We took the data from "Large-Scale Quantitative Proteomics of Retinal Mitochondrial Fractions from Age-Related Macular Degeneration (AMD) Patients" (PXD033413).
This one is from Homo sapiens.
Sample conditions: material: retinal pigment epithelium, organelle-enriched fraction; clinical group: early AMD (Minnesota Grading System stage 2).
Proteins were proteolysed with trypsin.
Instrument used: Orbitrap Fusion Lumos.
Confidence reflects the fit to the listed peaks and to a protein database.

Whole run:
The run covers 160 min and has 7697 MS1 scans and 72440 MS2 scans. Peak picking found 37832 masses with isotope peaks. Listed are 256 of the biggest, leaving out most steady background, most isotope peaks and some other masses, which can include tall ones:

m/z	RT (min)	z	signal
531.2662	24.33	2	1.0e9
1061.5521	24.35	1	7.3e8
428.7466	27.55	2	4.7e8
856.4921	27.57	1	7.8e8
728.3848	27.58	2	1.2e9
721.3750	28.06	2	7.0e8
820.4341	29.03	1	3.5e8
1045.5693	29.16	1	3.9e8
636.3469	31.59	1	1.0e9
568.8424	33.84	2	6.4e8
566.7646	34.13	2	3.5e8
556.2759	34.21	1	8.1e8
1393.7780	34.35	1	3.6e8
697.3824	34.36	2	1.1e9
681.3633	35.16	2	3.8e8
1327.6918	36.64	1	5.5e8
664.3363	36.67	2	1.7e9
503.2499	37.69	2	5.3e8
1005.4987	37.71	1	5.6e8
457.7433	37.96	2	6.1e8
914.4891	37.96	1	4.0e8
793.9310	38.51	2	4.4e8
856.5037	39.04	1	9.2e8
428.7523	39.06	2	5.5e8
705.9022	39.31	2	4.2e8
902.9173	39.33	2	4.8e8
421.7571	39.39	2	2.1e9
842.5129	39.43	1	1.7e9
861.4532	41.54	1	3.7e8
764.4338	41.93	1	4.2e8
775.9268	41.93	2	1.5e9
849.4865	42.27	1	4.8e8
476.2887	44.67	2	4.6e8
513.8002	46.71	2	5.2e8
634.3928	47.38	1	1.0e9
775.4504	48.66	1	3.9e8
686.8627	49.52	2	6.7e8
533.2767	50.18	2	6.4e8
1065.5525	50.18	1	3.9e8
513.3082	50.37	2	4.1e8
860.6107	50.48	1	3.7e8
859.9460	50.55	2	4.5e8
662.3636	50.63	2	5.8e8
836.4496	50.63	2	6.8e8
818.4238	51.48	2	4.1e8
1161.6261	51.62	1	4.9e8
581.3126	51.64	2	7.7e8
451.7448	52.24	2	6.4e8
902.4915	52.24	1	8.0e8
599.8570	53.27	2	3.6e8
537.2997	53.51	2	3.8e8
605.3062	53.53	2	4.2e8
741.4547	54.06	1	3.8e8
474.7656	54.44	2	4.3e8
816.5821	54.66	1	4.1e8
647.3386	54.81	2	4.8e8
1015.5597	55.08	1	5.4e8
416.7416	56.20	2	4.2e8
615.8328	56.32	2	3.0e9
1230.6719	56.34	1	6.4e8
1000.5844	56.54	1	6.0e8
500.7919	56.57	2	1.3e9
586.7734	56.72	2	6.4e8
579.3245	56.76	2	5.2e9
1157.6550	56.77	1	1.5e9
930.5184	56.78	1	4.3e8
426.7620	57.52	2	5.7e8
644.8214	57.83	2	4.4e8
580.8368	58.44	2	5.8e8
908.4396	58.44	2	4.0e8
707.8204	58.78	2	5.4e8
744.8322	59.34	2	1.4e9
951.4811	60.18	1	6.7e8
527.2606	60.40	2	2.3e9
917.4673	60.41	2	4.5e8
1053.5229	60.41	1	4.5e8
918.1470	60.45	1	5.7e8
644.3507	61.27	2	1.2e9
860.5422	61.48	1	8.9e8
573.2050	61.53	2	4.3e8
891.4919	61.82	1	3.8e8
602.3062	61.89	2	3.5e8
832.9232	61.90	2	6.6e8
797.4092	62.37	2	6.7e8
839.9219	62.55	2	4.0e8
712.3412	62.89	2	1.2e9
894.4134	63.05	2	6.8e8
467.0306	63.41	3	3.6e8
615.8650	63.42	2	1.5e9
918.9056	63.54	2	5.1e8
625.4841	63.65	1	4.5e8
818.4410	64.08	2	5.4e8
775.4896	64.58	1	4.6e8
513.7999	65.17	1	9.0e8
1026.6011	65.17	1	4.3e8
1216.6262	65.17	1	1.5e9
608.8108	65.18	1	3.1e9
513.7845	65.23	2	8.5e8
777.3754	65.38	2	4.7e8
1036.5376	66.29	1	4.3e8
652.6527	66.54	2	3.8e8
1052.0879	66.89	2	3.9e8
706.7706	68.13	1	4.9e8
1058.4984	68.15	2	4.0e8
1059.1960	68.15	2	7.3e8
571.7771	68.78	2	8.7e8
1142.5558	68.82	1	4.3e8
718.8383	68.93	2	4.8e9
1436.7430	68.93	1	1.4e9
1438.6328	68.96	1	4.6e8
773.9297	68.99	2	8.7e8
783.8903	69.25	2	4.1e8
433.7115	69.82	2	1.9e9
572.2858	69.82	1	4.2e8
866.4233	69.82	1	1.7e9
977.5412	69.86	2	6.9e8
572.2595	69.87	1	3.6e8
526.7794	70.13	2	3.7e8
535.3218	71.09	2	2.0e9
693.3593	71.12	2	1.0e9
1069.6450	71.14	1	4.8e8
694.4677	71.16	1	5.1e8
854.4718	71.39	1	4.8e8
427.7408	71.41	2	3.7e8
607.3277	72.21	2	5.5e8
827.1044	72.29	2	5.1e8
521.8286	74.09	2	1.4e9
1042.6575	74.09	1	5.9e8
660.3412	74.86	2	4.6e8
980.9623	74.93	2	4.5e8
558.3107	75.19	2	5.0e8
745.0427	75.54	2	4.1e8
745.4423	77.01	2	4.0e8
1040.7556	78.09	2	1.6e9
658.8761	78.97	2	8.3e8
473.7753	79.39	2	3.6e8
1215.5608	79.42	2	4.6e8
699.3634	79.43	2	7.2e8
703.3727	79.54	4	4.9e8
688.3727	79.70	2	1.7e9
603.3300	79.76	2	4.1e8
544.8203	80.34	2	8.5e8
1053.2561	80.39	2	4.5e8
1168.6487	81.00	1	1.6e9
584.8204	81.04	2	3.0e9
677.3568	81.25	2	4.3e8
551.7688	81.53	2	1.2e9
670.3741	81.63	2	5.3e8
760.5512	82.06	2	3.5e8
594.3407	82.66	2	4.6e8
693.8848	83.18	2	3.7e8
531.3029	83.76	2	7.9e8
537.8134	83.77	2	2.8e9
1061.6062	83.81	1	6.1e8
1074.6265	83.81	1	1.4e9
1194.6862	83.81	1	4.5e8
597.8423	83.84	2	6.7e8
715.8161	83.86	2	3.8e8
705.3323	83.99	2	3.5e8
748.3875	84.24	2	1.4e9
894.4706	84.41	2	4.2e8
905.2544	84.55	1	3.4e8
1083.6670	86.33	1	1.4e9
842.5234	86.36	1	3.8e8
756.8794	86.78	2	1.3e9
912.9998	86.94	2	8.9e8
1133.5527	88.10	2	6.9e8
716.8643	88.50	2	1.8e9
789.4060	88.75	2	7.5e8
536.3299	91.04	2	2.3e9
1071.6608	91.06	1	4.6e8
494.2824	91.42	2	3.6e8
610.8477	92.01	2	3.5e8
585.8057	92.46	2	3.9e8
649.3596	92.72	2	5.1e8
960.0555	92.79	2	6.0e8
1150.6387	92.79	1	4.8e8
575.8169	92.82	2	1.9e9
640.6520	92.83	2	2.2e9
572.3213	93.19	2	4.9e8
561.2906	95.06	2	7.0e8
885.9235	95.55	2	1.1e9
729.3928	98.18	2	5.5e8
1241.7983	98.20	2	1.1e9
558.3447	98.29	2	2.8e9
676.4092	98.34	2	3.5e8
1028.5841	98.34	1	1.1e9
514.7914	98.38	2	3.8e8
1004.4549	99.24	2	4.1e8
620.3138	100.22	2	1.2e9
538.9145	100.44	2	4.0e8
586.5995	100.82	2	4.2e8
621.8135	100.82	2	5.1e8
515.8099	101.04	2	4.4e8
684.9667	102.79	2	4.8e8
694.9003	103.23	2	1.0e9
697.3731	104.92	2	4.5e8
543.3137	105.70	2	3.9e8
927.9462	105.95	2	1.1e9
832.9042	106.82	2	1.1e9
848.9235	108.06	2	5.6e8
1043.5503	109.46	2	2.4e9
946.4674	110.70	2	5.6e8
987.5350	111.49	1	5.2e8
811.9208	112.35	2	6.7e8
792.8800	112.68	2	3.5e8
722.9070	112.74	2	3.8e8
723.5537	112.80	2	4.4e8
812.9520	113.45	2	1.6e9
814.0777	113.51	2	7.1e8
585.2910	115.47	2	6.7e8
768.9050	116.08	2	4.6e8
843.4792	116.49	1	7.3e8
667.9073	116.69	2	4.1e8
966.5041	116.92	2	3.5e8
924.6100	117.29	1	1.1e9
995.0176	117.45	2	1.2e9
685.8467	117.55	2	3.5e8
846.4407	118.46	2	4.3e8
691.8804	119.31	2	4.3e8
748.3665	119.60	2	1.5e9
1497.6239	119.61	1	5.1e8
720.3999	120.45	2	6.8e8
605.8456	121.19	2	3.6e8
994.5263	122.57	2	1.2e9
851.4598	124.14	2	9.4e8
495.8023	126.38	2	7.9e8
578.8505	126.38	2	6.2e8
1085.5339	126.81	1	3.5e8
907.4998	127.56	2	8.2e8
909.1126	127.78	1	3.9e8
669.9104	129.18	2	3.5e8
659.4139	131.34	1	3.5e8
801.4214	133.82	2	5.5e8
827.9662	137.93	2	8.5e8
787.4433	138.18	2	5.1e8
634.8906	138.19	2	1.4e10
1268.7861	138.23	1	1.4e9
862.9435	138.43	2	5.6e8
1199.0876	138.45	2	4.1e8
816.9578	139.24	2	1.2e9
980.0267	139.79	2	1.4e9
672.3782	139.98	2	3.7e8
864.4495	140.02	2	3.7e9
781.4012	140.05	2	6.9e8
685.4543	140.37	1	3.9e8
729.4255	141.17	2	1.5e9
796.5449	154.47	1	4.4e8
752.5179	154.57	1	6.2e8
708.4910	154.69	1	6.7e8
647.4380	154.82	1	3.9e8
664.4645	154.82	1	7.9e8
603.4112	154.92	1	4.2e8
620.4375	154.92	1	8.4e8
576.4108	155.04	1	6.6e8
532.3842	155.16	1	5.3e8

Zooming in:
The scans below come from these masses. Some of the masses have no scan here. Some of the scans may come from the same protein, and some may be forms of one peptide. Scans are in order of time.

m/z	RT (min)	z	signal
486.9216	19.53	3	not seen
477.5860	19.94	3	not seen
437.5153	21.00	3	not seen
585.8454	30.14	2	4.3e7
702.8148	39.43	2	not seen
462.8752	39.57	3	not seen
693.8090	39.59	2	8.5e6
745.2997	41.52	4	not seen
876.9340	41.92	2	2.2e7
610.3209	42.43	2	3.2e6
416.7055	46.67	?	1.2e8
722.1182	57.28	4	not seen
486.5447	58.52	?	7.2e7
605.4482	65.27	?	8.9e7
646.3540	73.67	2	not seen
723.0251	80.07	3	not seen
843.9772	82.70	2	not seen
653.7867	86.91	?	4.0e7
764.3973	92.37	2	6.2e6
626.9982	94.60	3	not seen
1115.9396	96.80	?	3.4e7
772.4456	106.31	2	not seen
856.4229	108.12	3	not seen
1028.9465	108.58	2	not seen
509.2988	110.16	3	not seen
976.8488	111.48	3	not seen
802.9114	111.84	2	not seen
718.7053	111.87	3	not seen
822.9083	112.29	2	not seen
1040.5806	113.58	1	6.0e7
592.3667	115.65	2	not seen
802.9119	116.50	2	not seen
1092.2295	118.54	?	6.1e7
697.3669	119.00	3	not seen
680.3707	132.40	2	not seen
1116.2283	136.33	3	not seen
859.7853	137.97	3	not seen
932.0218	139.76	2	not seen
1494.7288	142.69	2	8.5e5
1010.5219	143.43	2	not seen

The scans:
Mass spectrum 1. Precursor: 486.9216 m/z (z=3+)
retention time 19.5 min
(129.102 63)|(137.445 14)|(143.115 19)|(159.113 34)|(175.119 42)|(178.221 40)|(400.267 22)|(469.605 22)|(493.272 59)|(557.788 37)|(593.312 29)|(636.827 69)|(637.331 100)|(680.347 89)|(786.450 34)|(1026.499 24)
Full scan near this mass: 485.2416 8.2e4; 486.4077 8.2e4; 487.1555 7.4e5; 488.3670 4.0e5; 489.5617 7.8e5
Peptide call: VSSAEGAAKEEPKR
P(correct): 99%
Peak annotations: 637.331 -> y12 2+ M+1 | 680.347 -> y13 2+ | 636.827 -> y12 2+ | 493.272 -> y9 2+ | 175.119 -> y1 | 557.788 -> y10 2+ | 159.113 -> a2 | 786.450 -> y6 | 593.312 -> y11 2+ | 400.267 -> y3

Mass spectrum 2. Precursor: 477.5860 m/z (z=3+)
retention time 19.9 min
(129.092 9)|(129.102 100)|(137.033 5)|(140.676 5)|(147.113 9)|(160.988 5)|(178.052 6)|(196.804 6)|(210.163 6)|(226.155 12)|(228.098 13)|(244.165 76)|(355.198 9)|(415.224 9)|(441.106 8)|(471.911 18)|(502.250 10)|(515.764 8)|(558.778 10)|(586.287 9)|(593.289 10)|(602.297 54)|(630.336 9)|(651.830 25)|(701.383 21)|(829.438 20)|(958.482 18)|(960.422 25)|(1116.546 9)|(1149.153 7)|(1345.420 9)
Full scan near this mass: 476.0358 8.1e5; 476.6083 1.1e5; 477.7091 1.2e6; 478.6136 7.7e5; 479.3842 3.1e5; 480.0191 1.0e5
Peptide call: KVSSAEGAAKEEPK
P(correct): 99%
Peak annotations: 129.102 -> y1-H2O | 244.165 -> y2 | 602.297 -> y12 2+ | 651.830 -> y13 2+ | 701.383 -> y6 | 829.438 -> y8 | 471.911 -> precursor-NH3 3+ | 958.482 -> y9 | 226.155 -> y2-H2O | 502.250 -> y4 | 593.289 -> y12-H2O 2+ | 558.778 -> y11 2+ | 1116.546 -> y11 | 147.113 -> y1 | 415.224 -> y8 2+ | 355.198 -> y3-H2O

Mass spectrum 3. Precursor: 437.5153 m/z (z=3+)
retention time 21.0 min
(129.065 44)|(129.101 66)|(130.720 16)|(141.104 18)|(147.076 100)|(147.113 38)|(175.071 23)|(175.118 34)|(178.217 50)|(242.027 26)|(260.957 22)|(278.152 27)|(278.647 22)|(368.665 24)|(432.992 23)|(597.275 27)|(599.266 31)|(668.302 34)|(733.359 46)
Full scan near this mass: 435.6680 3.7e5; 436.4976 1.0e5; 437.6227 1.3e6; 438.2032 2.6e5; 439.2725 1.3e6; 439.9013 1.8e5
Peptide call: SSSDHEATAM[Oxidation]MK
P(correct): 80%
Other contenders: SSSDHEATAMM[Oxidation]K (confidence 10%)
Peak annotations (top candidate): 147.076 -> a2 | 129.101 -> y1-H2O | 147.113 -> y1 | 668.302 -> y6 | 597.275 -> y5 | 278.152 -> y2 | 175.071 -> b2

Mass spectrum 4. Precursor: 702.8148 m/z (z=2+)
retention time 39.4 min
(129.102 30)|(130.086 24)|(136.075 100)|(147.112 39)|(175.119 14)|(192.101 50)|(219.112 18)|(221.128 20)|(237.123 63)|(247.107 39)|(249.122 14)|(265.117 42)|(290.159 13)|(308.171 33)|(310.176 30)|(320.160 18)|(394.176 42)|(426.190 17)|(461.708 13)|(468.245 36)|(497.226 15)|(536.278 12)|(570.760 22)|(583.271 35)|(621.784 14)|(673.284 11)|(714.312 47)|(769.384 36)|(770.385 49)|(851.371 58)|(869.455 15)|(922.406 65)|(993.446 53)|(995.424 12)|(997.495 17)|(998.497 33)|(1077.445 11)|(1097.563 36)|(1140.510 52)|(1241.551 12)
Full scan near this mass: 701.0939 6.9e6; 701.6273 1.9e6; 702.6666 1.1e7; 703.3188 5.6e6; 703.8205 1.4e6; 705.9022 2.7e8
Peptide call: YTFAAHMDGTYK
P(correct): 99%
Peak annotations: 136.075 -> Imm-Y | 922.406 -> y8 | 237.123 -> a2 | 851.371 -> y7 | 993.446 -> y9 | 1140.510 -> y10 | 714.312 -> y6 | 265.117 -> b2 | 394.176 -> b3-H2O | 247.107 -> b2-H2O | 147.112 -> y1 | 468.245 -> y4 | 583.271 -> y5 | 310.176 -> y2 | 129.102 -> y1-H2O | 130.086 -> y1-NH3 | 570.760 -> y10 2+ | 221.128 -> int TF-CO | 320.160 -> int TFA | 219.112 -> int FA | 426.190 -> y7 2+ | 497.226 -> y9 2+ | 249.122 -> int TF | 461.708 -> y8 2+ | 1241.551 -> y11 | 1077.445 -> b10-H2O

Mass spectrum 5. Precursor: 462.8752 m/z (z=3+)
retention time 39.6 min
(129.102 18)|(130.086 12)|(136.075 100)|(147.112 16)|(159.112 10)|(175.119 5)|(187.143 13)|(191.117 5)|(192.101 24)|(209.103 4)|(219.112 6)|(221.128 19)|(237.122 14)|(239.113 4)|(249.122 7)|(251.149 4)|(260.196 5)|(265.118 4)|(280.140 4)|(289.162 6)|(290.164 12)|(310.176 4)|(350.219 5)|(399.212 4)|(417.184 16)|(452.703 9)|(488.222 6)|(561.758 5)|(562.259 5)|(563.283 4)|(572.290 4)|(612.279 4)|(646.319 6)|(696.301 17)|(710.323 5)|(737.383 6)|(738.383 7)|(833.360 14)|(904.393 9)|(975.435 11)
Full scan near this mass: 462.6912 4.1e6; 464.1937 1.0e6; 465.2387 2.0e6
Against scan 4, this peptide measures about 18.01 Da lighter. Recurring here: scan 4's b2, y1 and y2. Moved by the same mass, divided by the ion's charge: that scan's y6 to 696.301, y7 to 833.360, y7 2+ to 417.184, y8 to 904.393, y8 2+ to 452.703.
Peptide call: YTFAAHMD[Dehydrated]GTYK
P(correct): 60%
Other contenders: YTFAAHMDGT[Dehydrated]YK (confidence 25%)
Peak annotations (top candidate): 136.075 -> Imm-Y | 221.128 -> int TF-CO | 129.102 -> y1-H2O | 696.301 -> y6 | 147.112 -> y1 | 417.184 -> y7 2+ | 833.360 -> y7 | 237.122 -> a2 | 130.086 -> y1-NH3 | 975.435 -> y9 | 452.703 -> y8 2+ | 904.393 -> y8 | 249.122 -> int TF | 219.112 -> int FA | 488.222 -> y9 2+ | 562.259 -> y10 2+ M+1 | 561.758 -> y10 2+ | 191.117 -> int FA-CO | 265.118 -> b2 | 310.176 -> y2 | 612.279 -> y11 2+ | 209.103 -> int AH | 280.140 -> int AAH

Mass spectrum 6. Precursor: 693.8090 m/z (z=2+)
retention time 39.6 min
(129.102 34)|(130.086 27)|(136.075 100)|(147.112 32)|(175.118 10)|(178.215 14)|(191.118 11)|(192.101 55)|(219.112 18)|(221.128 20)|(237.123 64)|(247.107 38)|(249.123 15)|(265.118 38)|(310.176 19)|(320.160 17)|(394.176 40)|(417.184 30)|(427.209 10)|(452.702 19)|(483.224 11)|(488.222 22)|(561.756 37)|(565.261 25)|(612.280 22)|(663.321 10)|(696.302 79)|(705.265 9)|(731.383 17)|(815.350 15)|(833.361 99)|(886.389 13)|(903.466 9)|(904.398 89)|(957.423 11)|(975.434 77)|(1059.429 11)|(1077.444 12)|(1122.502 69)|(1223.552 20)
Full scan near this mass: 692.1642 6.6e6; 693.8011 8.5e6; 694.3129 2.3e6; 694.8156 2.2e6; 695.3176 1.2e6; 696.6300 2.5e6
Relative to scan 4, this peptide measures about 18.01 Da lighter. The peaks in common include that scan's b2, y1 and y2. Moved by the same mass, divided by the ion's charge: scan 4's y5 to 565.261, y6 to 696.302, y7 to 833.361, y7 2+ to 417.184, y8 to 904.398.
Peptide call: YTFAAHMD[Dehydrated]GTYK
P(correct): 65%
Other contenders: YTFAAHMDGT[Dehydrated]YK (confidence 25%)
Peak annotations (top candidate): 136.075 -> Imm-Y | 833.361 -> y7 | 904.398 -> y8 | 696.302 -> y6 | 975.434 -> y9 | 1122.502 -> y10 | 237.123 -> a2 | 394.176 -> b3-H2O | 265.118 -> b2 | 247.107 -> b2-H2O | 561.756 -> y10 2+ | 129.102 -> y1-H2O | 147.112 -> y1 | 417.184 -> y7 2+ | 130.086 -> y1-NH3 | 565.261 -> y5 | 612.280 -> y11 2+ | 488.222 -> y9 2+ | 221.128 -> int TF-CO | 1223.552 -> y11 | 452.702 -> y8 2+ | 310.176 -> y2 | 219.112 -> int FA | 320.160 -> int TFA | 249.123 -> int TF | 815.350 -> y7-H2O | 886.389 -> y8-H2O | 1077.444 -> b10 | 1059.429 -> b10-H2O | 957.423 -> y9-H2O | 191.118 -> int FA-CO | 483.224 -> b4 | 427.209 -> int FAAH

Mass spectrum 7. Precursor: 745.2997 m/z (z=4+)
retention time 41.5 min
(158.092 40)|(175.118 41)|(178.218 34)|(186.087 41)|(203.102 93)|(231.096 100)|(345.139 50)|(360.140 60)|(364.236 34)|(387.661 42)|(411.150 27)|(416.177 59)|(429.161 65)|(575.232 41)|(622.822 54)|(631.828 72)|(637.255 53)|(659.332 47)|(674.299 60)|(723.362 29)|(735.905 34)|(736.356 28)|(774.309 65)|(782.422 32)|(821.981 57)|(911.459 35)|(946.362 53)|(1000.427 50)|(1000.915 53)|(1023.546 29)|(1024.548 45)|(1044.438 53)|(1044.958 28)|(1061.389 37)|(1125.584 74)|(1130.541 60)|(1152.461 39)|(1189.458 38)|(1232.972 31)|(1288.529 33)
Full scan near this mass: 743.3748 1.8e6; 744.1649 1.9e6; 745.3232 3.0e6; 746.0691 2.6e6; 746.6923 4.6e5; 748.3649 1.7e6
Peptide call: TENAVC[Carbamidomethyl]GC[Carbamidomethyl]SPGHFC[Carbamidomethyl]IVQDGDHC[Carbamidomethyl]AAC[Carbamidomethyl]R
P(correct): 99%
Peak annotations: 231.096 -> b2 | 203.102 -> a2 | 774.309 -> y6 | 416.177 -> b4 | 821.981 -> y21 3+ | 946.362 -> y8 | 637.255 -> y5 | 1000.427 -> y17 2+ | 345.139 -> b3 | 387.661 -> y6 2+ | 175.118 -> y1 | 186.087 -> int NA | 158.092 -> y1-NH3 | 1152.461 -> y20 2+ | 1189.458 -> y10 | 1061.389 -> y9 | 1288.529 -> y11

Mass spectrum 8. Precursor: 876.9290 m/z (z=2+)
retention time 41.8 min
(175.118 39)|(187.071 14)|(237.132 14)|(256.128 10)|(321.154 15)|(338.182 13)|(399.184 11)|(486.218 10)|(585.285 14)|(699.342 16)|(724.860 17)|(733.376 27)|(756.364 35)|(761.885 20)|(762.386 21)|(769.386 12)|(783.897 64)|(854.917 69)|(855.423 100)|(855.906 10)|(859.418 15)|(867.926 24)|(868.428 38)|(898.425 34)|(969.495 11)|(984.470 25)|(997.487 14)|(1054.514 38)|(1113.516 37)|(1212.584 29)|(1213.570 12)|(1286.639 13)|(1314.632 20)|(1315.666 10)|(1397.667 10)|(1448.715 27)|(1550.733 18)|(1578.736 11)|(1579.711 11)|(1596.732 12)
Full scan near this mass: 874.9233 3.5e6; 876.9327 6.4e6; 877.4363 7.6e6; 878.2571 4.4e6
Peptide call: GETPRVEEVGPYTYR
P(correct): 99%
Peak annotations: 855.423 -> y7 | 783.897 -> y13 2+ | 175.118 -> y1 | 868.428 -> precursor-H2O 2+ M+1 | 1054.514 -> b10 | 1113.516 -> y9 | 756.364 -> y6 | 898.425 -> b8 | 1212.584 -> y10 | 733.376 -> y12 2+ | 1448.715 -> y12-NH3 | 984.470 -> y8 | 867.926 -> precursor-H2O 2+ | 1314.632 -> b12 | 1550.733 -> a14 | 724.860 -> y12-NH3 2+ | 699.342 -> y5 | 321.154 -> y2-NH3 | 997.487 -> b9 | 187.071 -> b2 | 1286.639 -> a12 | 338.182 -> y2 | 769.386 -> b7 | 1578.736 -> b14 | 969.495 -> a9 | 1397.667 -> b13-H2O

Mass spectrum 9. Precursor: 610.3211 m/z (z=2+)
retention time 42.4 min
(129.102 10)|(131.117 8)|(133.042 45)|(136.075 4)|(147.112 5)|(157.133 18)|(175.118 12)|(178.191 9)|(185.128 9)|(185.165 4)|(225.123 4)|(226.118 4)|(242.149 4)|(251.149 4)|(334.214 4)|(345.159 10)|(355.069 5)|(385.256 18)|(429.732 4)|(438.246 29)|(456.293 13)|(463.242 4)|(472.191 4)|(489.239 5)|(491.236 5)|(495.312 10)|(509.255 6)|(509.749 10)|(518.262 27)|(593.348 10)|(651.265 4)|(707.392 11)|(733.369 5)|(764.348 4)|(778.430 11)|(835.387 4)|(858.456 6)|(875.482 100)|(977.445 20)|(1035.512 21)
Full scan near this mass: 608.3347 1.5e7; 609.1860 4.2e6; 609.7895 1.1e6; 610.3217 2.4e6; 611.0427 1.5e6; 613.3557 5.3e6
Peptide call: ALC[Carbamidomethyl]PANHAPLR
P(correct): 99%
Peak annotations: 875.482 -> y8 | 133.042 -> Imm-C(cam) | 438.246 -> y8 2+ | 518.262 -> y9 2+ | 1035.512 -> y9 | 157.133 -> a2 | 385.256 -> y3 | 456.293 -> y4 | 175.118 -> y1 | 778.430 -> y7 | 707.392 -> y6 | 345.159 -> b3 | 509.749 -> y9-NH3 2+ | 593.348 -> y5 | 185.128 -> b2 | 858.456 -> y8-NH3 | 491.236 -> int PANHA | 764.348 -> b7 | 429.732 -> y8-NH3 2+ | 835.387 -> b8

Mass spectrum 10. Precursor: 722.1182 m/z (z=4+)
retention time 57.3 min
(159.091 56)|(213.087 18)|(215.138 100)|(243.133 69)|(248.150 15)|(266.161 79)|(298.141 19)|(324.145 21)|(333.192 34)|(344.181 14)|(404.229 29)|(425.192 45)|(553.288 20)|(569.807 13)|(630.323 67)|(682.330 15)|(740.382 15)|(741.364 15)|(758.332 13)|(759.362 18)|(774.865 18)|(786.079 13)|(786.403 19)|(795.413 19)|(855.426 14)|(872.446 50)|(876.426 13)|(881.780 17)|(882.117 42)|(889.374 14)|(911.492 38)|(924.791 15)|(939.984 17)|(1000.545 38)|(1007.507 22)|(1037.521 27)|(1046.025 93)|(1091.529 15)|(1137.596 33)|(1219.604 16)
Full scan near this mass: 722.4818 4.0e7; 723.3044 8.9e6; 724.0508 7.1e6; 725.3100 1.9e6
Peptide call: IETWHKPDLGTQENVHKLEPEAWK
P(correct): 99%
Peak annotations: 215.138 -> a2 | 1046.025 -> y18 2+ | 266.161 -> int HK | 243.133 -> b2 | 630.323 -> y5 | 159.091 -> Imm-W | 872.446 -> y7 | 425.192 -> int TWH | 882.117 -> y22 3+ M+1 | 1000.545 -> y8 | 333.192 -> y2 | 1137.596 -> y9 | 404.229 -> y3 | 1037.521 -> y18-NH3 2+ | 324.145 -> int WH | 553.288 -> int TWHK | 298.141 -> int PEA | 795.413 -> b6 | 213.087 -> int PD | 759.362 -> y6 | 881.780 -> y22 3+ | 939.984 -> y16 2+ | 740.382 -> y12 2+ | 741.364 -> y6-H2O | 924.791 -> y23 3+ | 344.181 -> b3 | 855.426 -> y7-NH3 | 786.079 -> y20 3+

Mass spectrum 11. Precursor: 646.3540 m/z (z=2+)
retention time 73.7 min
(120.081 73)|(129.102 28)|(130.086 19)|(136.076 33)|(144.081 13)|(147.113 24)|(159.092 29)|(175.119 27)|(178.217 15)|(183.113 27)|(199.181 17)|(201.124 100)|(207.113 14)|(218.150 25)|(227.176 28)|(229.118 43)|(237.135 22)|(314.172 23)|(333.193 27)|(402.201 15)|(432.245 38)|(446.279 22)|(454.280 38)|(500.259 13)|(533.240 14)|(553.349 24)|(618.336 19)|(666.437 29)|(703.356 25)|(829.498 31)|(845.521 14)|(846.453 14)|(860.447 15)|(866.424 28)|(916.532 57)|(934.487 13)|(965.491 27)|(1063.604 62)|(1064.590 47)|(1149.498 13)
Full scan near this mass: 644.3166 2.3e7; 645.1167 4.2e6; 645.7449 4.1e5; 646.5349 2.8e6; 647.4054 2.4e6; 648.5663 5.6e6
Peptide call: EVFSYLVHVAK
P(correct): 99%
Peak annotations: 201.124 -> a2 | 120.081 -> Imm-F | 1063.604 -> y9 | 916.532 -> y8 | 229.118 -> b2 | 454.280 -> y4 | 136.076 -> Imm-Y | 829.498 -> y7 | 666.437 -> y6 | 129.102 -> y1-H2O | 218.150 -> y2 | 147.113 -> y1 | 553.349 -> y5 | 237.135 -> int VH | 130.086 -> y1-NH3

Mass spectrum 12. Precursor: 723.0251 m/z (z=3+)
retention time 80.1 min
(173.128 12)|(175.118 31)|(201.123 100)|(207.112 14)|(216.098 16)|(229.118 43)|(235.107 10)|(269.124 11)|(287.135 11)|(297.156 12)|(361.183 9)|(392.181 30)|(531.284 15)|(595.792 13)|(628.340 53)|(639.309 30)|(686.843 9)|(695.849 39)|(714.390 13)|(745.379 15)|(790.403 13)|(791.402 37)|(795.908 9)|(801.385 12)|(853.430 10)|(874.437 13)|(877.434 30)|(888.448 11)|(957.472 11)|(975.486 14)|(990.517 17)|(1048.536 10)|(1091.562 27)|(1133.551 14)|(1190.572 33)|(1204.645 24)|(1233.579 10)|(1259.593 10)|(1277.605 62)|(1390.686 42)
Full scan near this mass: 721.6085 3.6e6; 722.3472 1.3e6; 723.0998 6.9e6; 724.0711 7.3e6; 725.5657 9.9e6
Peptide call: RM[Oxidation]LDGRWTVTTLSGDMGPR isolated at M+2
P(correct): 30%
Other contenders: MYLGEGEVLVEGLVEEENR isolated at M+2 (confidence 10%)
Peak annotations (top candidate): 175.118 -> y1 | 745.379 -> b6 | 1133.551 -> y11 | 853.430 -> b15 2+ | 795.908 -> b14 2+

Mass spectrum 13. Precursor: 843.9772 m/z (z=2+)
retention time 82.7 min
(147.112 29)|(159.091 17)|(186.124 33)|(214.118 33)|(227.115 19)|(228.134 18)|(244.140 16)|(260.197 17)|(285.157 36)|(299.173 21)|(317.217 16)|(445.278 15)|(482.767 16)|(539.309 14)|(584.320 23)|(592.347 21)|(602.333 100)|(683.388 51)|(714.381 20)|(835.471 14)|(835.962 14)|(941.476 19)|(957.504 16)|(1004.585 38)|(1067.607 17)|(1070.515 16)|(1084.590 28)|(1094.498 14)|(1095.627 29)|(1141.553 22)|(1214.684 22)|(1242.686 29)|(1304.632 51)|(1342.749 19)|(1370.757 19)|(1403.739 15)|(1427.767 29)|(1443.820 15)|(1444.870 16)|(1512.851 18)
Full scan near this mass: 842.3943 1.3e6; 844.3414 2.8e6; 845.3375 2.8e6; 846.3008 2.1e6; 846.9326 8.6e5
Peptide call: SRPGSVVPTTLFQGIK
P(correct): 99%
Peak annotations: 683.388 -> b7 | 1004.585 -> y9 | 1095.627 -> b11 | 147.112 -> y1 | 1242.686 -> b12 | 1427.767 -> b14 | 584.320 -> b6 | 1214.684 -> a12 | 299.173 -> int QGI | 592.347 -> y5 | 714.381 -> b14 2+ | 1370.757 -> b13 | 1342.749 -> a13 | 227.115 -> b2-NH3 | 260.197 -> y2 | 482.767 -> b10-H2O 2+ | 244.140 -> b2 | 317.217 -> y3 | 1443.820 -> y14 | 445.278 -> y4 | 539.309 -> b11-H2O 2+ | 835.471 -> precursor-NH3 2+
Likely co-fragmented peptide: NVAVYAESATYC[Carbamidomethyl]LVK [z=2] - 214.118 -> b2 | 285.157 -> b3 | 941.476 -> y8 | 1070.515 -> y9 | 1141.553 -> y10

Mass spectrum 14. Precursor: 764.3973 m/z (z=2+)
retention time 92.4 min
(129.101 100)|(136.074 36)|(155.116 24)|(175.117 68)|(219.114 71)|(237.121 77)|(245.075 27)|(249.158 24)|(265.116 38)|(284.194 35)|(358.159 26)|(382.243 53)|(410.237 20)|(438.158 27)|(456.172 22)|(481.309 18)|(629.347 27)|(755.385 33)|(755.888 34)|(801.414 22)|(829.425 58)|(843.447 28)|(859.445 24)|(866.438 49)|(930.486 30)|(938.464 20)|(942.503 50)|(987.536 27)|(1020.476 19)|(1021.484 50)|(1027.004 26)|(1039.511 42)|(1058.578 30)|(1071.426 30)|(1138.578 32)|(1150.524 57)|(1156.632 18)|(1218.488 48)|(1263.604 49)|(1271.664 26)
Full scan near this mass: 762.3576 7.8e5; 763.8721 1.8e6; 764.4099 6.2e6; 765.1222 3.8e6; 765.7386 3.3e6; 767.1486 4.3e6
Peptide call: QQDTILAEGLHFR
P(correct): 99%
Peak annotations: 175.117 -> y1 | 829.425 -> y7 | 942.503 -> y8 | 755.888 -> precursor-H2O 2+ M+1 | 755.385 -> precursor-H2O 2+ | 629.347 -> y5 | 1271.664 -> y11 | 456.172 -> b4-NH3 | 1156.632 -> y10

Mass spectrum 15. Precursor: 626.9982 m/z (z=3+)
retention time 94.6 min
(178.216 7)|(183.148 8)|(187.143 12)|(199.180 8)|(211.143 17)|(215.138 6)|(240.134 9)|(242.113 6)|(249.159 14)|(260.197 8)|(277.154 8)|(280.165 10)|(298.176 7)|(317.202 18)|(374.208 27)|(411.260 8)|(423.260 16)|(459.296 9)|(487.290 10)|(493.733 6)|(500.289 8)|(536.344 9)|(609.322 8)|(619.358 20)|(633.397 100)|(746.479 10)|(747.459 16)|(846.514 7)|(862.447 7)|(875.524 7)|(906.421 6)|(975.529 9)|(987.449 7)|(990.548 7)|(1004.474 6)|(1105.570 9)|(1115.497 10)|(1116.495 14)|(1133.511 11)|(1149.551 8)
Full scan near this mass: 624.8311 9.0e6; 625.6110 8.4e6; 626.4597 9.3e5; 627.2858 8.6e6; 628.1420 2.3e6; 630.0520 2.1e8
Peptide call: QKLFQEDDEIPLYLK
P(correct): 99%
Peak annotations: 633.397 -> y5 | 374.208 -> int PLY | 317.202 -> y5 2+ | 211.143 -> int IP | 423.260 -> y3 | 1116.495 -> b9-H2O M+1 | 249.159 -> int LY-CO | 1133.511 -> b9 | 1115.497 -> b9-H2O | 487.290 -> int IPLY | 746.479 -> y6 | 1105.570 -> y9 | 240.134 -> b2-NH3 | 536.344 -> y4 | 183.148 -> int IP-CO | 500.289 -> b4-NH3 | 260.197 -> y2 | 277.154 -> int LY | 990.548 -> y8 | 987.449 -> b8-NH3 | 875.524 -> y7 | 1004.474 -> b8 | 493.733 -> b8-H2O 2+

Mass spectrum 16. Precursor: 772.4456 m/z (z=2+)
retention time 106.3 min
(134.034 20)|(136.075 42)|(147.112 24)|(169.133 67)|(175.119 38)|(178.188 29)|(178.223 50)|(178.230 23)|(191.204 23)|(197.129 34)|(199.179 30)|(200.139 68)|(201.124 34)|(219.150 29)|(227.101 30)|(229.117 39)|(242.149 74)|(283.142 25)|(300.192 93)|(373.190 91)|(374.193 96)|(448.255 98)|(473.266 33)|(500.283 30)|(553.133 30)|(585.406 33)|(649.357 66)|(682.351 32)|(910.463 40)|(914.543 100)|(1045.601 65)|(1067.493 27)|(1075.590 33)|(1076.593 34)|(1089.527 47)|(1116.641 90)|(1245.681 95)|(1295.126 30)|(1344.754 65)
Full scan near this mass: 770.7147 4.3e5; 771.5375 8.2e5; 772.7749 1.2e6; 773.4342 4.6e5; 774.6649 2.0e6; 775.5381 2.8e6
Peptide call: AKVEAMTLDLALLR
P(correct): 90%
Peak annotations: 1245.681 -> y11 | 1116.641 -> y10 | 200.139 -> b2 | 1045.601 -> y9 | 1344.754 -> y12 | 175.119 -> y1 | 585.406 -> y5

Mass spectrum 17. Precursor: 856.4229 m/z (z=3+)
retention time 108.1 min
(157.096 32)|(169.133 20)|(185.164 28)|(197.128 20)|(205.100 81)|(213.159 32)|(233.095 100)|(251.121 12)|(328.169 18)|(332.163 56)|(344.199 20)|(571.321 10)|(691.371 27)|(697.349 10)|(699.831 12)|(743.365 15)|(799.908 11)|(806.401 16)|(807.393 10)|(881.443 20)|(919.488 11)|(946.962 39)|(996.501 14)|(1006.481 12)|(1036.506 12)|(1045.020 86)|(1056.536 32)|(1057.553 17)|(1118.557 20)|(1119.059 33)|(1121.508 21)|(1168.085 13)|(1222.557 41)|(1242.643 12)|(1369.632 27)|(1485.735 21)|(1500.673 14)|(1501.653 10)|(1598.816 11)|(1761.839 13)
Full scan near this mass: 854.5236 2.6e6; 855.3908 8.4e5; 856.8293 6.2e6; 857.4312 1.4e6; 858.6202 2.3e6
Peptide call: TMVFPVMYLNESVHIDKETASR
P(correct): 99%
Peak annotations: 233.095 -> b2 | 1045.020 -> y18 2+ | 205.100 -> a2 | 332.163 -> b3 | 946.962 -> y16 2+ | 1119.059 -> y19 2+ M+1 | 1056.536 -> y9 | 691.371 -> y6 | 1485.735 -> y13 | 881.443 -> b15 2+ | 197.128 -> int PV | 1118.557 -> y19 2+ | 169.133 -> int PV-CO | 328.169 -> int PVM | 806.401 -> b7 | 743.365 -> y13 2+ | 996.501 -> y17 2+ | 1761.839 -> b15 | 1168.085 -> y20 2+ | 1036.506 -> y18-NH3 2+ | 1242.643 -> y11 | 919.488 -> y8 | 1598.816 -> y14 | 799.908 -> y14 2+
Likely co-fragmented peptide: VLMFTDTENWEISK [z=2] - 213.159 -> b2 | 344.199 -> b3 | 1006.481 -> y8 | 1121.508 -> y9 | 1222.557 -> y10 | 1369.632 -> y11 | 1500.673 -> y12

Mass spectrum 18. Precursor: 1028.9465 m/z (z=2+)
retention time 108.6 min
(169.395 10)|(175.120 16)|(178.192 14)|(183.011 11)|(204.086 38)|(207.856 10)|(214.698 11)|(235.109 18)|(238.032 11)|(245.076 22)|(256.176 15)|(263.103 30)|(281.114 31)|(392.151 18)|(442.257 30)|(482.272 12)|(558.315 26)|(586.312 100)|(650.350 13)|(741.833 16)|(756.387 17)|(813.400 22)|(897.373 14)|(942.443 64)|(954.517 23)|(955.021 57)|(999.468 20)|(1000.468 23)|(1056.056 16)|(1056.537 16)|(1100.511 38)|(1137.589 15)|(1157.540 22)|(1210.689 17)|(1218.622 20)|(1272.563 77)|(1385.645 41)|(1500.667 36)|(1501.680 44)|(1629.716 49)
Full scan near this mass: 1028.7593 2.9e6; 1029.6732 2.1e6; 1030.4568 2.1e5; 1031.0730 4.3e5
Peptide call: RVWGSP[Oxidation]GGEGTGDLDEFDF
P(correct): 75%
Peak annotations: 586.312 -> b5 | 1272.563 -> b13 | 942.443 -> b9 | 1629.716 -> b16 | 1501.680 -> b15 M+1 | 1385.645 -> b14 | 1100.511 -> b11 | 1500.667 -> b15 | 281.114 -> y2 | 263.103 -> y2-H2O | 442.257 -> b3 | 558.315 -> a5 | 1000.468 -> b10 M+1 | 1157.540 -> b12 | 813.400 -> b8 | 245.076 -> int DE | 999.468 -> b10 | 756.387 -> b7 | 741.833 -> b15-H2O 2+ | 256.176 -> b2

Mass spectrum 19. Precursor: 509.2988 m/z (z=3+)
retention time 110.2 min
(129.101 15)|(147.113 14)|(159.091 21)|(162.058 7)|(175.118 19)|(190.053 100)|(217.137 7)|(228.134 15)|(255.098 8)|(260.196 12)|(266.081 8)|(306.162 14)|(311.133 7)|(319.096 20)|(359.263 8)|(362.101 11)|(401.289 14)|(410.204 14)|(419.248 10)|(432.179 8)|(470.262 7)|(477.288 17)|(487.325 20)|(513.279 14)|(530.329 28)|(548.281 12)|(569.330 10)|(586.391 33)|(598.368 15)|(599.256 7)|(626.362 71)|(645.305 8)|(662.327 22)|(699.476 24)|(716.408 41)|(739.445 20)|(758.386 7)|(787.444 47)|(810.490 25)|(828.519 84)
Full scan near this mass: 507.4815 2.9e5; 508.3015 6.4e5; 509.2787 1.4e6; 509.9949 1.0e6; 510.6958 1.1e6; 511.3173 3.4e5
Peptide call: RPSATLIAWELLR
P(correct): 99%
Peak annotations: 626.362 -> b6 | 787.444 -> y6 | 716.408 -> y5 | 530.329 -> y4 | 810.490 -> b8 | 159.091 -> Imm-W | 739.445 -> b7 | 175.118 -> y1 | 598.368 -> a6 | 401.289 -> y3 | 513.279 -> b5 | 470.262 -> int PSATL

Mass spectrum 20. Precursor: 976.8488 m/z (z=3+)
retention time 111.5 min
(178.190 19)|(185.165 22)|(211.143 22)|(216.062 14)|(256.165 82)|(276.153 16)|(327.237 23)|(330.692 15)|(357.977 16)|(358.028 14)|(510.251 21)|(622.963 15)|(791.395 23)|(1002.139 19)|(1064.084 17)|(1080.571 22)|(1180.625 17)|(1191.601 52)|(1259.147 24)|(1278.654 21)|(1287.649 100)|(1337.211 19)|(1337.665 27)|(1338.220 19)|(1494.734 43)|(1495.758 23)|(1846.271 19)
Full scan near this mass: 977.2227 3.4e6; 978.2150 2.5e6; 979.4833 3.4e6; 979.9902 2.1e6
Peptide call: AALVGGTTMIIGHVLPDKETSLVDAYEK
P(correct): 90%
Peak annotations: 1287.649 -> y24 2+ | 256.165 -> b3 | 1494.734 -> y13 | 1259.147 -> y23 2+ | 211.143 -> int LP | 1278.654 -> y24-H2O 2+ | 510.251 -> y4 | 1337.211 -> y25 2+ | 1064.084 -> y19 2+ | 276.153 -> y2

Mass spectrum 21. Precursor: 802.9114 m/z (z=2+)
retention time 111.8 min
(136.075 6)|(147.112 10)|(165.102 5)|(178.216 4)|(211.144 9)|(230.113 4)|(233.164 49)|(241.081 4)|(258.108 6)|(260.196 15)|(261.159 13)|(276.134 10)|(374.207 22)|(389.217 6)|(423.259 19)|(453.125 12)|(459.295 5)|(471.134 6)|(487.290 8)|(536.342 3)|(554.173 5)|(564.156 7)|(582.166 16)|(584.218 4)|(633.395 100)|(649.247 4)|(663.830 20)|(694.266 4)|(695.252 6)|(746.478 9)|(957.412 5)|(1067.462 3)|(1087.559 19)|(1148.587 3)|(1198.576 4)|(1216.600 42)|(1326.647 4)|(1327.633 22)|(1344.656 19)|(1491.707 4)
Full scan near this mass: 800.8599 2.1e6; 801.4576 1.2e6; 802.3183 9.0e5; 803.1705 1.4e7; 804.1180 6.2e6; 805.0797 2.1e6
Peptide call: LFQED[Dehydrated]DEIPLYLK
P(correct): 40%
Other contenders: LFQEDD[Dehydrated]EIPLYLK (confidence 40%)
Peak annotations (top candidate): 633.395 -> y5 | 233.164 -> a2 | 1216.600 -> y10 | 374.207 -> int PLY | 663.830 -> y11-H2O 2+ | 423.259 -> y3 | 1087.559 -> y9 | 1344.656 -> y11 | 260.196 -> y2 | 261.159 -> b2 | 276.134 -> int FQ | 147.112 -> y1 | 746.478 -> y6 | 211.144 -> int IP | 487.290 -> int IPLY | 389.217 -> b3 | 471.134 -> int ED[Dehydrated]DE | 136.075 -> Imm-Y | 258.108 -> int QE | 230.113 -> int QE-CO | 1326.647 -> y11-H2O | 536.342 -> y4

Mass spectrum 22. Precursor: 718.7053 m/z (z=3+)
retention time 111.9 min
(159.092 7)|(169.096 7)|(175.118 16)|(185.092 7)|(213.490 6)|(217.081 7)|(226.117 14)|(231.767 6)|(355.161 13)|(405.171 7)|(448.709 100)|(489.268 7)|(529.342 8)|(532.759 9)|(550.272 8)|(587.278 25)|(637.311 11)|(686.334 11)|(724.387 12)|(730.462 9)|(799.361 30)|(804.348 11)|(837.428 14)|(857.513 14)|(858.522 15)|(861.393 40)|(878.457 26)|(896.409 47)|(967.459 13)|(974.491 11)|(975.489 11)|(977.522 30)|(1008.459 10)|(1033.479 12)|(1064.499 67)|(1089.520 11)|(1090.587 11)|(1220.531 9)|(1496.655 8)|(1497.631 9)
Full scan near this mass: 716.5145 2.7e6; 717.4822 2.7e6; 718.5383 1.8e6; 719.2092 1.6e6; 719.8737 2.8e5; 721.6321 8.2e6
Peptide call: TPTVPDLPGVLPAPPDGPEER
P(correct): 90%
Peak annotations: 448.709 -> y8 2+ | 1064.499 -> y10 | 896.409 -> y8 | 977.522 -> b10 | 799.361 -> y7 | 878.457 -> b9 | 587.278 -> y5 | 175.118 -> y1 | 967.459 -> y9 | 724.387 -> b7 | 532.759 -> y10 2+ | 169.096 -> int PA

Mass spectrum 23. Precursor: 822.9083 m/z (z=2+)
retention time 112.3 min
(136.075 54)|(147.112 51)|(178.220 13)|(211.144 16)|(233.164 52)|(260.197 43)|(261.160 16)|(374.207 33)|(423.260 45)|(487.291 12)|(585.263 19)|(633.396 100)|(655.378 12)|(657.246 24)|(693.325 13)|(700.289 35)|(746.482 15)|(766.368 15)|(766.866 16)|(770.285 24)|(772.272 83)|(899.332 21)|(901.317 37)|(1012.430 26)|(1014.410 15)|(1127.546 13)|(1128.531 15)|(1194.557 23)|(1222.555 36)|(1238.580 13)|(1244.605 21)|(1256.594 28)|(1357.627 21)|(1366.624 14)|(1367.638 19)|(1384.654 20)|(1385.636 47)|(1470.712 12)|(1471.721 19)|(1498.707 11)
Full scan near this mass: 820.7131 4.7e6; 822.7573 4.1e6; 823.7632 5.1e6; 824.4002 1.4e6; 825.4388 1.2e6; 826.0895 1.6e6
Against scan 15, this peptide measures about 234.17 Da lighter. Recurring here: scan 15's y2, y3, y5 and y6. Shifted by that mass: that scan's b8 to 770.285 (b6 here), b9 to 899.332 (b7 here).
Peptide call: LFQEDDEIPLYLK and a sodium ion in place of a proton (+21.982 Da), position not fixed by the fragments
P(correct): 90%
Peak annotations: 633.396 -> y5 | 136.075 -> Imm-Y | 233.164 -> a2 | 147.112 -> y1 | 1385.636 -> b11 | 423.260 -> y3 | 260.197 -> y2 | 1222.555 -> b10 | 374.207 -> int PLY | 1256.594 -> y10 | 1012.430 -> b8 | 770.285 -> b6 | 1194.557 -> a10 | 1357.627 -> a11 | 899.332 -> b7 | 1384.654 -> y11 | 1367.638 -> b11-H2O | 1471.721 -> a12 M+1 | 261.160 -> b2 | 766.866 -> y12 2+ M+1 | 211.144 -> int IP | 766.368 -> y12 2+ | 746.482 -> y6 | 1366.624 -> y11-H2O | 1238.580 -> y10-H2O | 1127.546 -> y9 | 487.291 -> int IPLY | 1470.712 -> a12 | 1498.707 -> b12

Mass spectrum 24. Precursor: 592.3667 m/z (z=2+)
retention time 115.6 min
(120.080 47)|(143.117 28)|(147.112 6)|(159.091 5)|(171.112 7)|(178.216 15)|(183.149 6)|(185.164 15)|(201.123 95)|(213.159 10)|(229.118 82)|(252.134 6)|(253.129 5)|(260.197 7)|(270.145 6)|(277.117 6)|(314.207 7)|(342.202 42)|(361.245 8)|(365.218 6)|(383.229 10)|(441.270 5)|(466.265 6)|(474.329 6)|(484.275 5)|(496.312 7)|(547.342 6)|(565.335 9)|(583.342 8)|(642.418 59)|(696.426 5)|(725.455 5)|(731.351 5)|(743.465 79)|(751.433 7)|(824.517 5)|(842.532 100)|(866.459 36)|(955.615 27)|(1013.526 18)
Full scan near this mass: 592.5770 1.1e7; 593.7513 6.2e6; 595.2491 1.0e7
Peptide call: DLIVTPATILK
P(correct): 99%
Peak annotations: 842.532 -> y8 | 201.123 -> a2 | 229.118 -> b2 | 743.465 -> y7 | 642.418 -> y6 | 342.202 -> b3 | 955.615 -> y9 | 185.164 -> int IV-CO | 213.159 -> int IV | 383.229 -> int PATI | 314.207 -> a3 | 496.312 -> int PATIL | 260.197 -> y2 | 474.329 -> y4 | 252.134 -> int TPA-H2O | 147.112 -> y1 | 270.145 -> int TPA | 725.455 -> y7-H2O | 824.517 -> y8-H2O | 441.270 -> b4

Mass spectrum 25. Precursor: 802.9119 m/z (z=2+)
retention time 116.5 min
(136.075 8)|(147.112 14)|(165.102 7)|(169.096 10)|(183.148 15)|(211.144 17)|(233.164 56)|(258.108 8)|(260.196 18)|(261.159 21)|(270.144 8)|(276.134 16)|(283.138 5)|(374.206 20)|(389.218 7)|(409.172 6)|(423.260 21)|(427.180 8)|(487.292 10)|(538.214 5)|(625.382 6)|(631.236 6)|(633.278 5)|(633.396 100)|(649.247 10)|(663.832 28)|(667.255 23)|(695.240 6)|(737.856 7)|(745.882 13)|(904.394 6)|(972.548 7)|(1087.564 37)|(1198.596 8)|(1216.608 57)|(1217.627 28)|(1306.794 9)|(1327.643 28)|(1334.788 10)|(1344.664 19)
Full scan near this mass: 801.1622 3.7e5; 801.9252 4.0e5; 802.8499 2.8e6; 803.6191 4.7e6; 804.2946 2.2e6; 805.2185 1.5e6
Compared with scan 23, this peptide measures about 39.99 Da lighter. Recurring here: scan 23's b2, y1, y2, y3 and y5. Moved by the same mass: that scan's y9 to 1087.564, y10 to 1216.608, y11 to 1344.664.
Peptide call: LFQEDD[Dehydrated]EIPLYLK
P(correct): 75%
Other contenders: LFQEDDE[Dehydrated]IPLYLK (confidence 5%)
Peak annotations (top candidate): 633.396 -> y5 | 1216.608 -> y10 | 233.164 -> a2 | 1087.564 -> y9 | 663.832 -> y11-H2O 2+ | 423.260 -> y3 | 261.159 -> b2 | 374.206 -> int PLY | 1344.664 -> y11 | 260.196 -> y2 | 211.144 -> int IP | 276.134 -> int FQ | 183.148 -> int IP-CO | 147.112 -> y1 | 487.292 -> int IPLY | 136.075 -> Imm-Y | 258.108 -> int QE | 1198.596 -> y10-H2O | 737.856 -> y12-NH3 2+ | 389.218 -> b3

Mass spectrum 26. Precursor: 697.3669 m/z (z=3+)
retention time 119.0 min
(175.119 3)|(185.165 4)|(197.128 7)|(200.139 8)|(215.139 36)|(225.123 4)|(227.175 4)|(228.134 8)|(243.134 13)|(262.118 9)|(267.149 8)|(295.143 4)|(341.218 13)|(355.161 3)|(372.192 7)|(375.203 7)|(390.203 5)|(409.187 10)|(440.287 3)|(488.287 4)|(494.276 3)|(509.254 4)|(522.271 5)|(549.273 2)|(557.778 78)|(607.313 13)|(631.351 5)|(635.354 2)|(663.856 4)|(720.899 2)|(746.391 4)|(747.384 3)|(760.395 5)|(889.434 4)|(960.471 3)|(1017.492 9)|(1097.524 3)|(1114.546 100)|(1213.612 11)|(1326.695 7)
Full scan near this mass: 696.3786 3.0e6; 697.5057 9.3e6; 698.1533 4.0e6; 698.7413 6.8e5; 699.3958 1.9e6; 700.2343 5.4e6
Peptide call: EIFFNILVPGAEEAQKER
P(correct): 99%
Peak annotations: 1114.546 -> y10 | 557.778 -> y10 2+ | 215.139 -> a2 | 243.134 -> b2 | 341.218 -> int NIL | 607.313 -> y11 2+ | 1213.612 -> y11 | 409.187 -> int FFN | 262.118 -> int FN | 1017.492 -> y9 | 228.134 -> int NI | 267.149 -> int FF-CO | 200.139 -> int NI-CO | 372.192 -> b3-H2O | 197.128 -> int VP | 1326.695 -> y12 | 375.203 -> int FNI | 760.395 -> y6 | 631.351 -> y5 | 522.271 -> int IFFN | 390.203 -> b3 | 295.143 -> int FF | 663.856 -> y12 2+ | 227.175 -> int IL | 509.254 -> y9 2+ | 225.123 -> b2-H2O | 889.434 -> y7 | 488.287 -> int FNIL | 746.391 -> b6-H2O | 440.287 -> int NILV | 960.471 -> y8 | 175.119 -> y1 | 1097.524 -> y10-NH3 | 355.161 -> int PGAE | 549.273 -> y10-NH3 2+

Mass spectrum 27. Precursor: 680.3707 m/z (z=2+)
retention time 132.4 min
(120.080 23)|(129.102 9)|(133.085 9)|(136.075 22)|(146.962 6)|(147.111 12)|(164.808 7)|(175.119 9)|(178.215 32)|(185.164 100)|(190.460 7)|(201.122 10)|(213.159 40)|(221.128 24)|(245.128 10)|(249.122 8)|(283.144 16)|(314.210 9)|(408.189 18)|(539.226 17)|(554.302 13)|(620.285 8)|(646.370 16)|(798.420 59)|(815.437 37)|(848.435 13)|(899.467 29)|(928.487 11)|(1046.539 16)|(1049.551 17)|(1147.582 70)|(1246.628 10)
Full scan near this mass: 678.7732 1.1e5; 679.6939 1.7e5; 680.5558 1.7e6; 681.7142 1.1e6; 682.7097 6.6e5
Peptide call: IVTFTPFYMIK
P(correct): 99%
Peak annotations: 185.164 -> a2 | 1147.582 -> y9 | 798.420 -> y6 | 213.159 -> b2 | 899.467 -> y7 | 221.128 -> int TF-CO | 120.080 -> Imm-F | 136.075 -> Imm-Y | 408.189 -> int PFY | 1046.539 -> y8 | 554.302 -> y4 | 147.111 -> y1 | 245.128 -> int PF | 201.122 -> int VT | 314.210 -> b3 | 129.102 -> y1-H2O | 249.122 -> int TF

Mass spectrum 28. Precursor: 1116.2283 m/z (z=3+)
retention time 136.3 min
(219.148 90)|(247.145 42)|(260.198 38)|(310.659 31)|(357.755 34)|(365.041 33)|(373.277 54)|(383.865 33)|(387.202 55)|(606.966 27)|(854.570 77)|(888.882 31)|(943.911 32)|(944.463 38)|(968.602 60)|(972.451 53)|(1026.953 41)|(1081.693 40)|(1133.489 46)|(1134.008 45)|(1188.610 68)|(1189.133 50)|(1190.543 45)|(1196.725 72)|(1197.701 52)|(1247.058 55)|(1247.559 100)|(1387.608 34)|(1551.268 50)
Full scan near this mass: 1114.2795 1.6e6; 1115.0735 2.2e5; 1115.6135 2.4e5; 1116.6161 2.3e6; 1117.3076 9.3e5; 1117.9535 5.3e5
Peptide call: FVSAIEGMHPNQED[Dehydrated]HETFVDINPLTGIILK
P(correct): 25%
Other contenders: FVSAIEGMHPNQEDHET[Dehydrated]FVDINPLTGIILK (confidence 10%)
Peak annotations (top candidate): 1247.559 -> b22 2+ M+1 | 219.148 -> a2 | 854.570 -> y8 | 1196.725 -> y11 | 968.602 -> y9 | 1247.058 -> b22 2+ | 387.202 -> b4-H2O | 373.277 -> y3 | 972.451 -> b9 | 1133.489 -> b20 2+ | 247.145 -> b2 | 1081.693 -> y10 | 944.463 -> a9 | 260.198 -> y2 | 943.911 -> b17-H2O 2+

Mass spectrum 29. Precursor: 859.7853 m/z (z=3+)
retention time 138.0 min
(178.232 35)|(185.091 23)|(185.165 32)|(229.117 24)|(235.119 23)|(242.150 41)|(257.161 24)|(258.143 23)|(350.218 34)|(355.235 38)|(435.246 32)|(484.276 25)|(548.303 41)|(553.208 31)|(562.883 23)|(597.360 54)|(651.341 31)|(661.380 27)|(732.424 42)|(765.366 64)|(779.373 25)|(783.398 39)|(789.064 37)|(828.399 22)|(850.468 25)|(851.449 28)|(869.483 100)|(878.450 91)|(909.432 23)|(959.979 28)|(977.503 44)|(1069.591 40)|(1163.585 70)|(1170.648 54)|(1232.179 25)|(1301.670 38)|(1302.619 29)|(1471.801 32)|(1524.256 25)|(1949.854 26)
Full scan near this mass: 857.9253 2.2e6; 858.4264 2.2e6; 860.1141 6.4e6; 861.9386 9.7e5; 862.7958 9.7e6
Peptide call: VIHD[Dehydrated]NFGIVEGLMTTVHAITATQK
P(correct): 85%
Peak annotations: 869.483 -> y8 | 878.450 -> b8 | 1163.585 -> b11 | 765.366 -> b7 | 1170.648 -> y11 | 977.503 -> b9 | 732.424 -> y7 | 548.303 -> y5 | 1069.591 -> y10 | 1301.670 -> y12 | 789.064 -> y22 3+ | 350.218 -> b3 | 1471.801 -> y14 | 435.246 -> y8 2+ | 185.165 -> a2 | 651.341 -> y12 2+ | 661.380 -> y6 | 850.468 -> y16 2+ | 229.117 -> int VE | 257.161 -> y2-H2O | 258.143 -> y2-NH3

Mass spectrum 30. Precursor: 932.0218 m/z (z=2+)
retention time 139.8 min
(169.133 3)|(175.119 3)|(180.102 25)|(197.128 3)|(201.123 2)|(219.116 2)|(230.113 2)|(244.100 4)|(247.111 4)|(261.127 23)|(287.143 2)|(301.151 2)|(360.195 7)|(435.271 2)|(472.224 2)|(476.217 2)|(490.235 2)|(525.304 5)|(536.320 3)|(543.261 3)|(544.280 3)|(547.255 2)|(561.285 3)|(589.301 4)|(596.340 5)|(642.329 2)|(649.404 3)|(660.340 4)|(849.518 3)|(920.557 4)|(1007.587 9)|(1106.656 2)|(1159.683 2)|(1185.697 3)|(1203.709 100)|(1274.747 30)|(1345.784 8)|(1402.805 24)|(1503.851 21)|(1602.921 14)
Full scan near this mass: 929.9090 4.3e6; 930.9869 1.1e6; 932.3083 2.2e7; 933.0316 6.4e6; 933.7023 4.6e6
Peptide call: LM[Oxidation]VTGAAPVSATVLTFLR
P(correct): 99%
Peak annotations: 1203.709 -> y11 | 1274.747 -> y12 | 1402.805 -> y14 | 261.127 -> b2 | 1503.851 -> y15 | 1602.921 -> y16 | 1007.587 -> y9 | 1345.784 -> y13 | 360.195 -> b3 | 525.304 -> b6-CH4SO | 596.340 -> b7-CH4SO | 660.340 -> b7 | 589.301 -> b6 | 920.557 -> y8 | 247.111 -> int M[Oxidation]V | 649.404 -> y5 | 849.518 -> y7 | 197.128 -> b2-CH4SO | 175.119 -> y1 | 1185.697 -> y11-H2O | 536.320 -> y4 | 301.151 -> int TGAA | 201.123 -> int VT | 230.113 -> int TGA | 642.329 -> b7-H2O | 1106.656 -> y10 | 219.116 -> int M[Oxidation]V-CO | 435.271 -> y3

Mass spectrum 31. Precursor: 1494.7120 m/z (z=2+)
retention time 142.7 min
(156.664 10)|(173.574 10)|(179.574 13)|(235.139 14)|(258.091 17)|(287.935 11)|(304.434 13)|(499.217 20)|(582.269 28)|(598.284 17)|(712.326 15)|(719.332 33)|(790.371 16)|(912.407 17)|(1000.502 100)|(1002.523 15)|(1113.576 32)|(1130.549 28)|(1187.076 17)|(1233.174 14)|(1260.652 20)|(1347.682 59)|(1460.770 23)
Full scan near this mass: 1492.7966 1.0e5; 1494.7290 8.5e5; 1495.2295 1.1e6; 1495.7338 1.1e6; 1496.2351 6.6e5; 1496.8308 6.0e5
Peptide call: ATENTVNPC[Carbamidomethyl]PDDTLISFLPLAHMFER
P(correct): 90%
Peak annotations: 1000.502 -> y8 | 1347.682 -> y11 | 719.332 -> y5 | 1113.576 -> y9 | 582.269 -> y4 | 1460.770 -> y12 | 499.217 -> b5-H2O | 1260.652 -> y10 | 598.284 -> b6-H2O | 1187.076 -> y20 2+ | 258.091 -> int PC[Carbamidomethyl] | 790.371 -> y6 | 712.326 -> b7-H2O

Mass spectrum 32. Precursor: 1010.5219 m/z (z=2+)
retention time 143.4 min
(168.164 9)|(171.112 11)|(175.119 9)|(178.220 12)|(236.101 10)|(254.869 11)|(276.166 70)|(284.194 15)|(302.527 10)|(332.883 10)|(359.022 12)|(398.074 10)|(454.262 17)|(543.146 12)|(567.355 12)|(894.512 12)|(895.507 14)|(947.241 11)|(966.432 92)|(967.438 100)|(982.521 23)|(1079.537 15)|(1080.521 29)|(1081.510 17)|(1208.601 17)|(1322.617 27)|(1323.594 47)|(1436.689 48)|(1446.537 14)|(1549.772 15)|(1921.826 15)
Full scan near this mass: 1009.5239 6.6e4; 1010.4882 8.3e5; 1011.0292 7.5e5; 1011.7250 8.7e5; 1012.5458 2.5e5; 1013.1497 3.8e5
Peptide call: AVITSLLDQIPEMFADTR
P(correct): 90%
Peak annotations: 967.438 -> y8 M+1 | 966.432 -> y8 | 276.166 -> y2 | 1322.617 -> y11 | 454.262 -> b5-H2O | 1079.537 -> y9 | 284.194 -> b3 | 567.355 -> b6-H2O | 171.112 -> b2 | 175.119 -> y1

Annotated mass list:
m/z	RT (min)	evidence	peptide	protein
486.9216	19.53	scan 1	VSSAEGAAKEEPKR	HMGN1
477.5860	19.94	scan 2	KVSSAEGAAKEEPK	HMGN1
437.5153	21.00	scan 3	SSSDHEATAM[Oxidation]MK (site uncertain)	ATAD1
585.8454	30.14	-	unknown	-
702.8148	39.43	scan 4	YTFAAHMDGTYK	TMED2
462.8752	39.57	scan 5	YTFAAHMD[Dehydrated]GTYK (site uncertain)	TMED2
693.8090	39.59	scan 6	YTFAAHMD[Dehydrated]GTYK (site uncertain)	TMED2
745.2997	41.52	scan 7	TENAVC[Carbamidomethyl]GC[Carbamidomethyl]SPGHFC[Carbamidomethyl]IVQDGDHC[Carbamidomethyl]AAC[Carbamidomethyl]R	TNFRSF14
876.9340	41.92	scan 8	GETPRVEEVGPYTYR	SCARB2
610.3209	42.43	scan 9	ALC[Carbamidomethyl]PANHAPLR	CTNNB1
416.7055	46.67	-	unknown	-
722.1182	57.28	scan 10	IETWHKPDLGTQENVHKLEPEAWK	PITPNA
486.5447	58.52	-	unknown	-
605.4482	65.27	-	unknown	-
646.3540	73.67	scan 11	EVFSYLVHVAK	PLCE1
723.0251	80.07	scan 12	RM[Oxidation]LDGRWTVTTLSGDMGPR isolated at M+2 (only a guess)	-
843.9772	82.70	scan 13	SRPGSVVPTTLFQGIK	USP33
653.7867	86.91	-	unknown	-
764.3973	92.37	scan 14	QQDTILAEGLHFR	PHB2
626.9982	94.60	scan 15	QKLFQEDDEIPLYLK	COX7A2
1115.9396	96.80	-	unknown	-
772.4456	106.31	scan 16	AKVEAMTLDLALLR	WWOX
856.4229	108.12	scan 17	TMVFPVMYLNESVHIDKETASR	SCARB2
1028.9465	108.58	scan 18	RVWGSP[Oxidation]GGEGTGDLDEFDF (uncertain)	OS9, if the peptide is right
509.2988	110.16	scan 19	RPSATLIAWELLR	SLC25A18
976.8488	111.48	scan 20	AALVGGTTMIIGHVLPDKETSLVDAYEK	DPYSL5
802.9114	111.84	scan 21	LFQED[Dehydrated]DEIPLYLK (site uncertain)	COX7A2
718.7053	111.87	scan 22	TPTVPDLPGVLPAPPDGPEER	MTSS1
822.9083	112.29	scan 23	LFQEDDEIPLYLK with a sodium ion in place of a proton (+21.982 Da) (unlocalised)	COX7A2
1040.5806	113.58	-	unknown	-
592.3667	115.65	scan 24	DLIVTPATILK	BCAT1
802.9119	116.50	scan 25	LFQEDD[Dehydrated]EIPLYLK (site uncertain)	COX7A2
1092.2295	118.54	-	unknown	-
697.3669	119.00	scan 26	EIFFNILVPGAEEAQKER	OS9
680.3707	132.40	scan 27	IVTFTPFYMIK	VPS13A
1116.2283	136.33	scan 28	FVSAIEGMHPNQED[Dehydrated]HETFVDINPLTGIILK (only a guess)	SCARB2, if the peptide is right
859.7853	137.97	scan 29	VIHD[Dehydrated]NFGIVEGLMTTVHAITATQK	GAPDH
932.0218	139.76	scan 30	LM[Oxidation]VTGAAPVSATVLTFLR	ACSL1
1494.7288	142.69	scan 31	ATENTVNPC[Carbamidomethyl]PDDTLISFLPLAHMFER	ACSL1
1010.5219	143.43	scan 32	AVITSLLDQIPEMFADTR	SEC24C

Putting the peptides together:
- Scans 1 and 2: 2 peptides of Non-histone chromosomal protein HMG-14 (HMGN1, P05114). These scans cover residues 5-19 of its 100 residues.
- Scans 8 and 17: 2 peptides of Lysosome membrane protein 2 (SCARB2, Q14108). These scans cover residues 78-92 and 403-424 of its 478 residues. Scan 28 may belong here too.
- Scans 15, 21, 23 and 25: 2 peptides of Cytochrome c oxidase subunit 7A2, mitochondrial (COX7A2, P14406). These scans cover residues 32-46 of its 83 residues.
- Scans 30 and 31: 2 peptides of Long-chain-fatty-acid--CoA ligase 1 (ACSL1, P33121). These scans cover residues 303-328 and 430-447 of its 698 residues.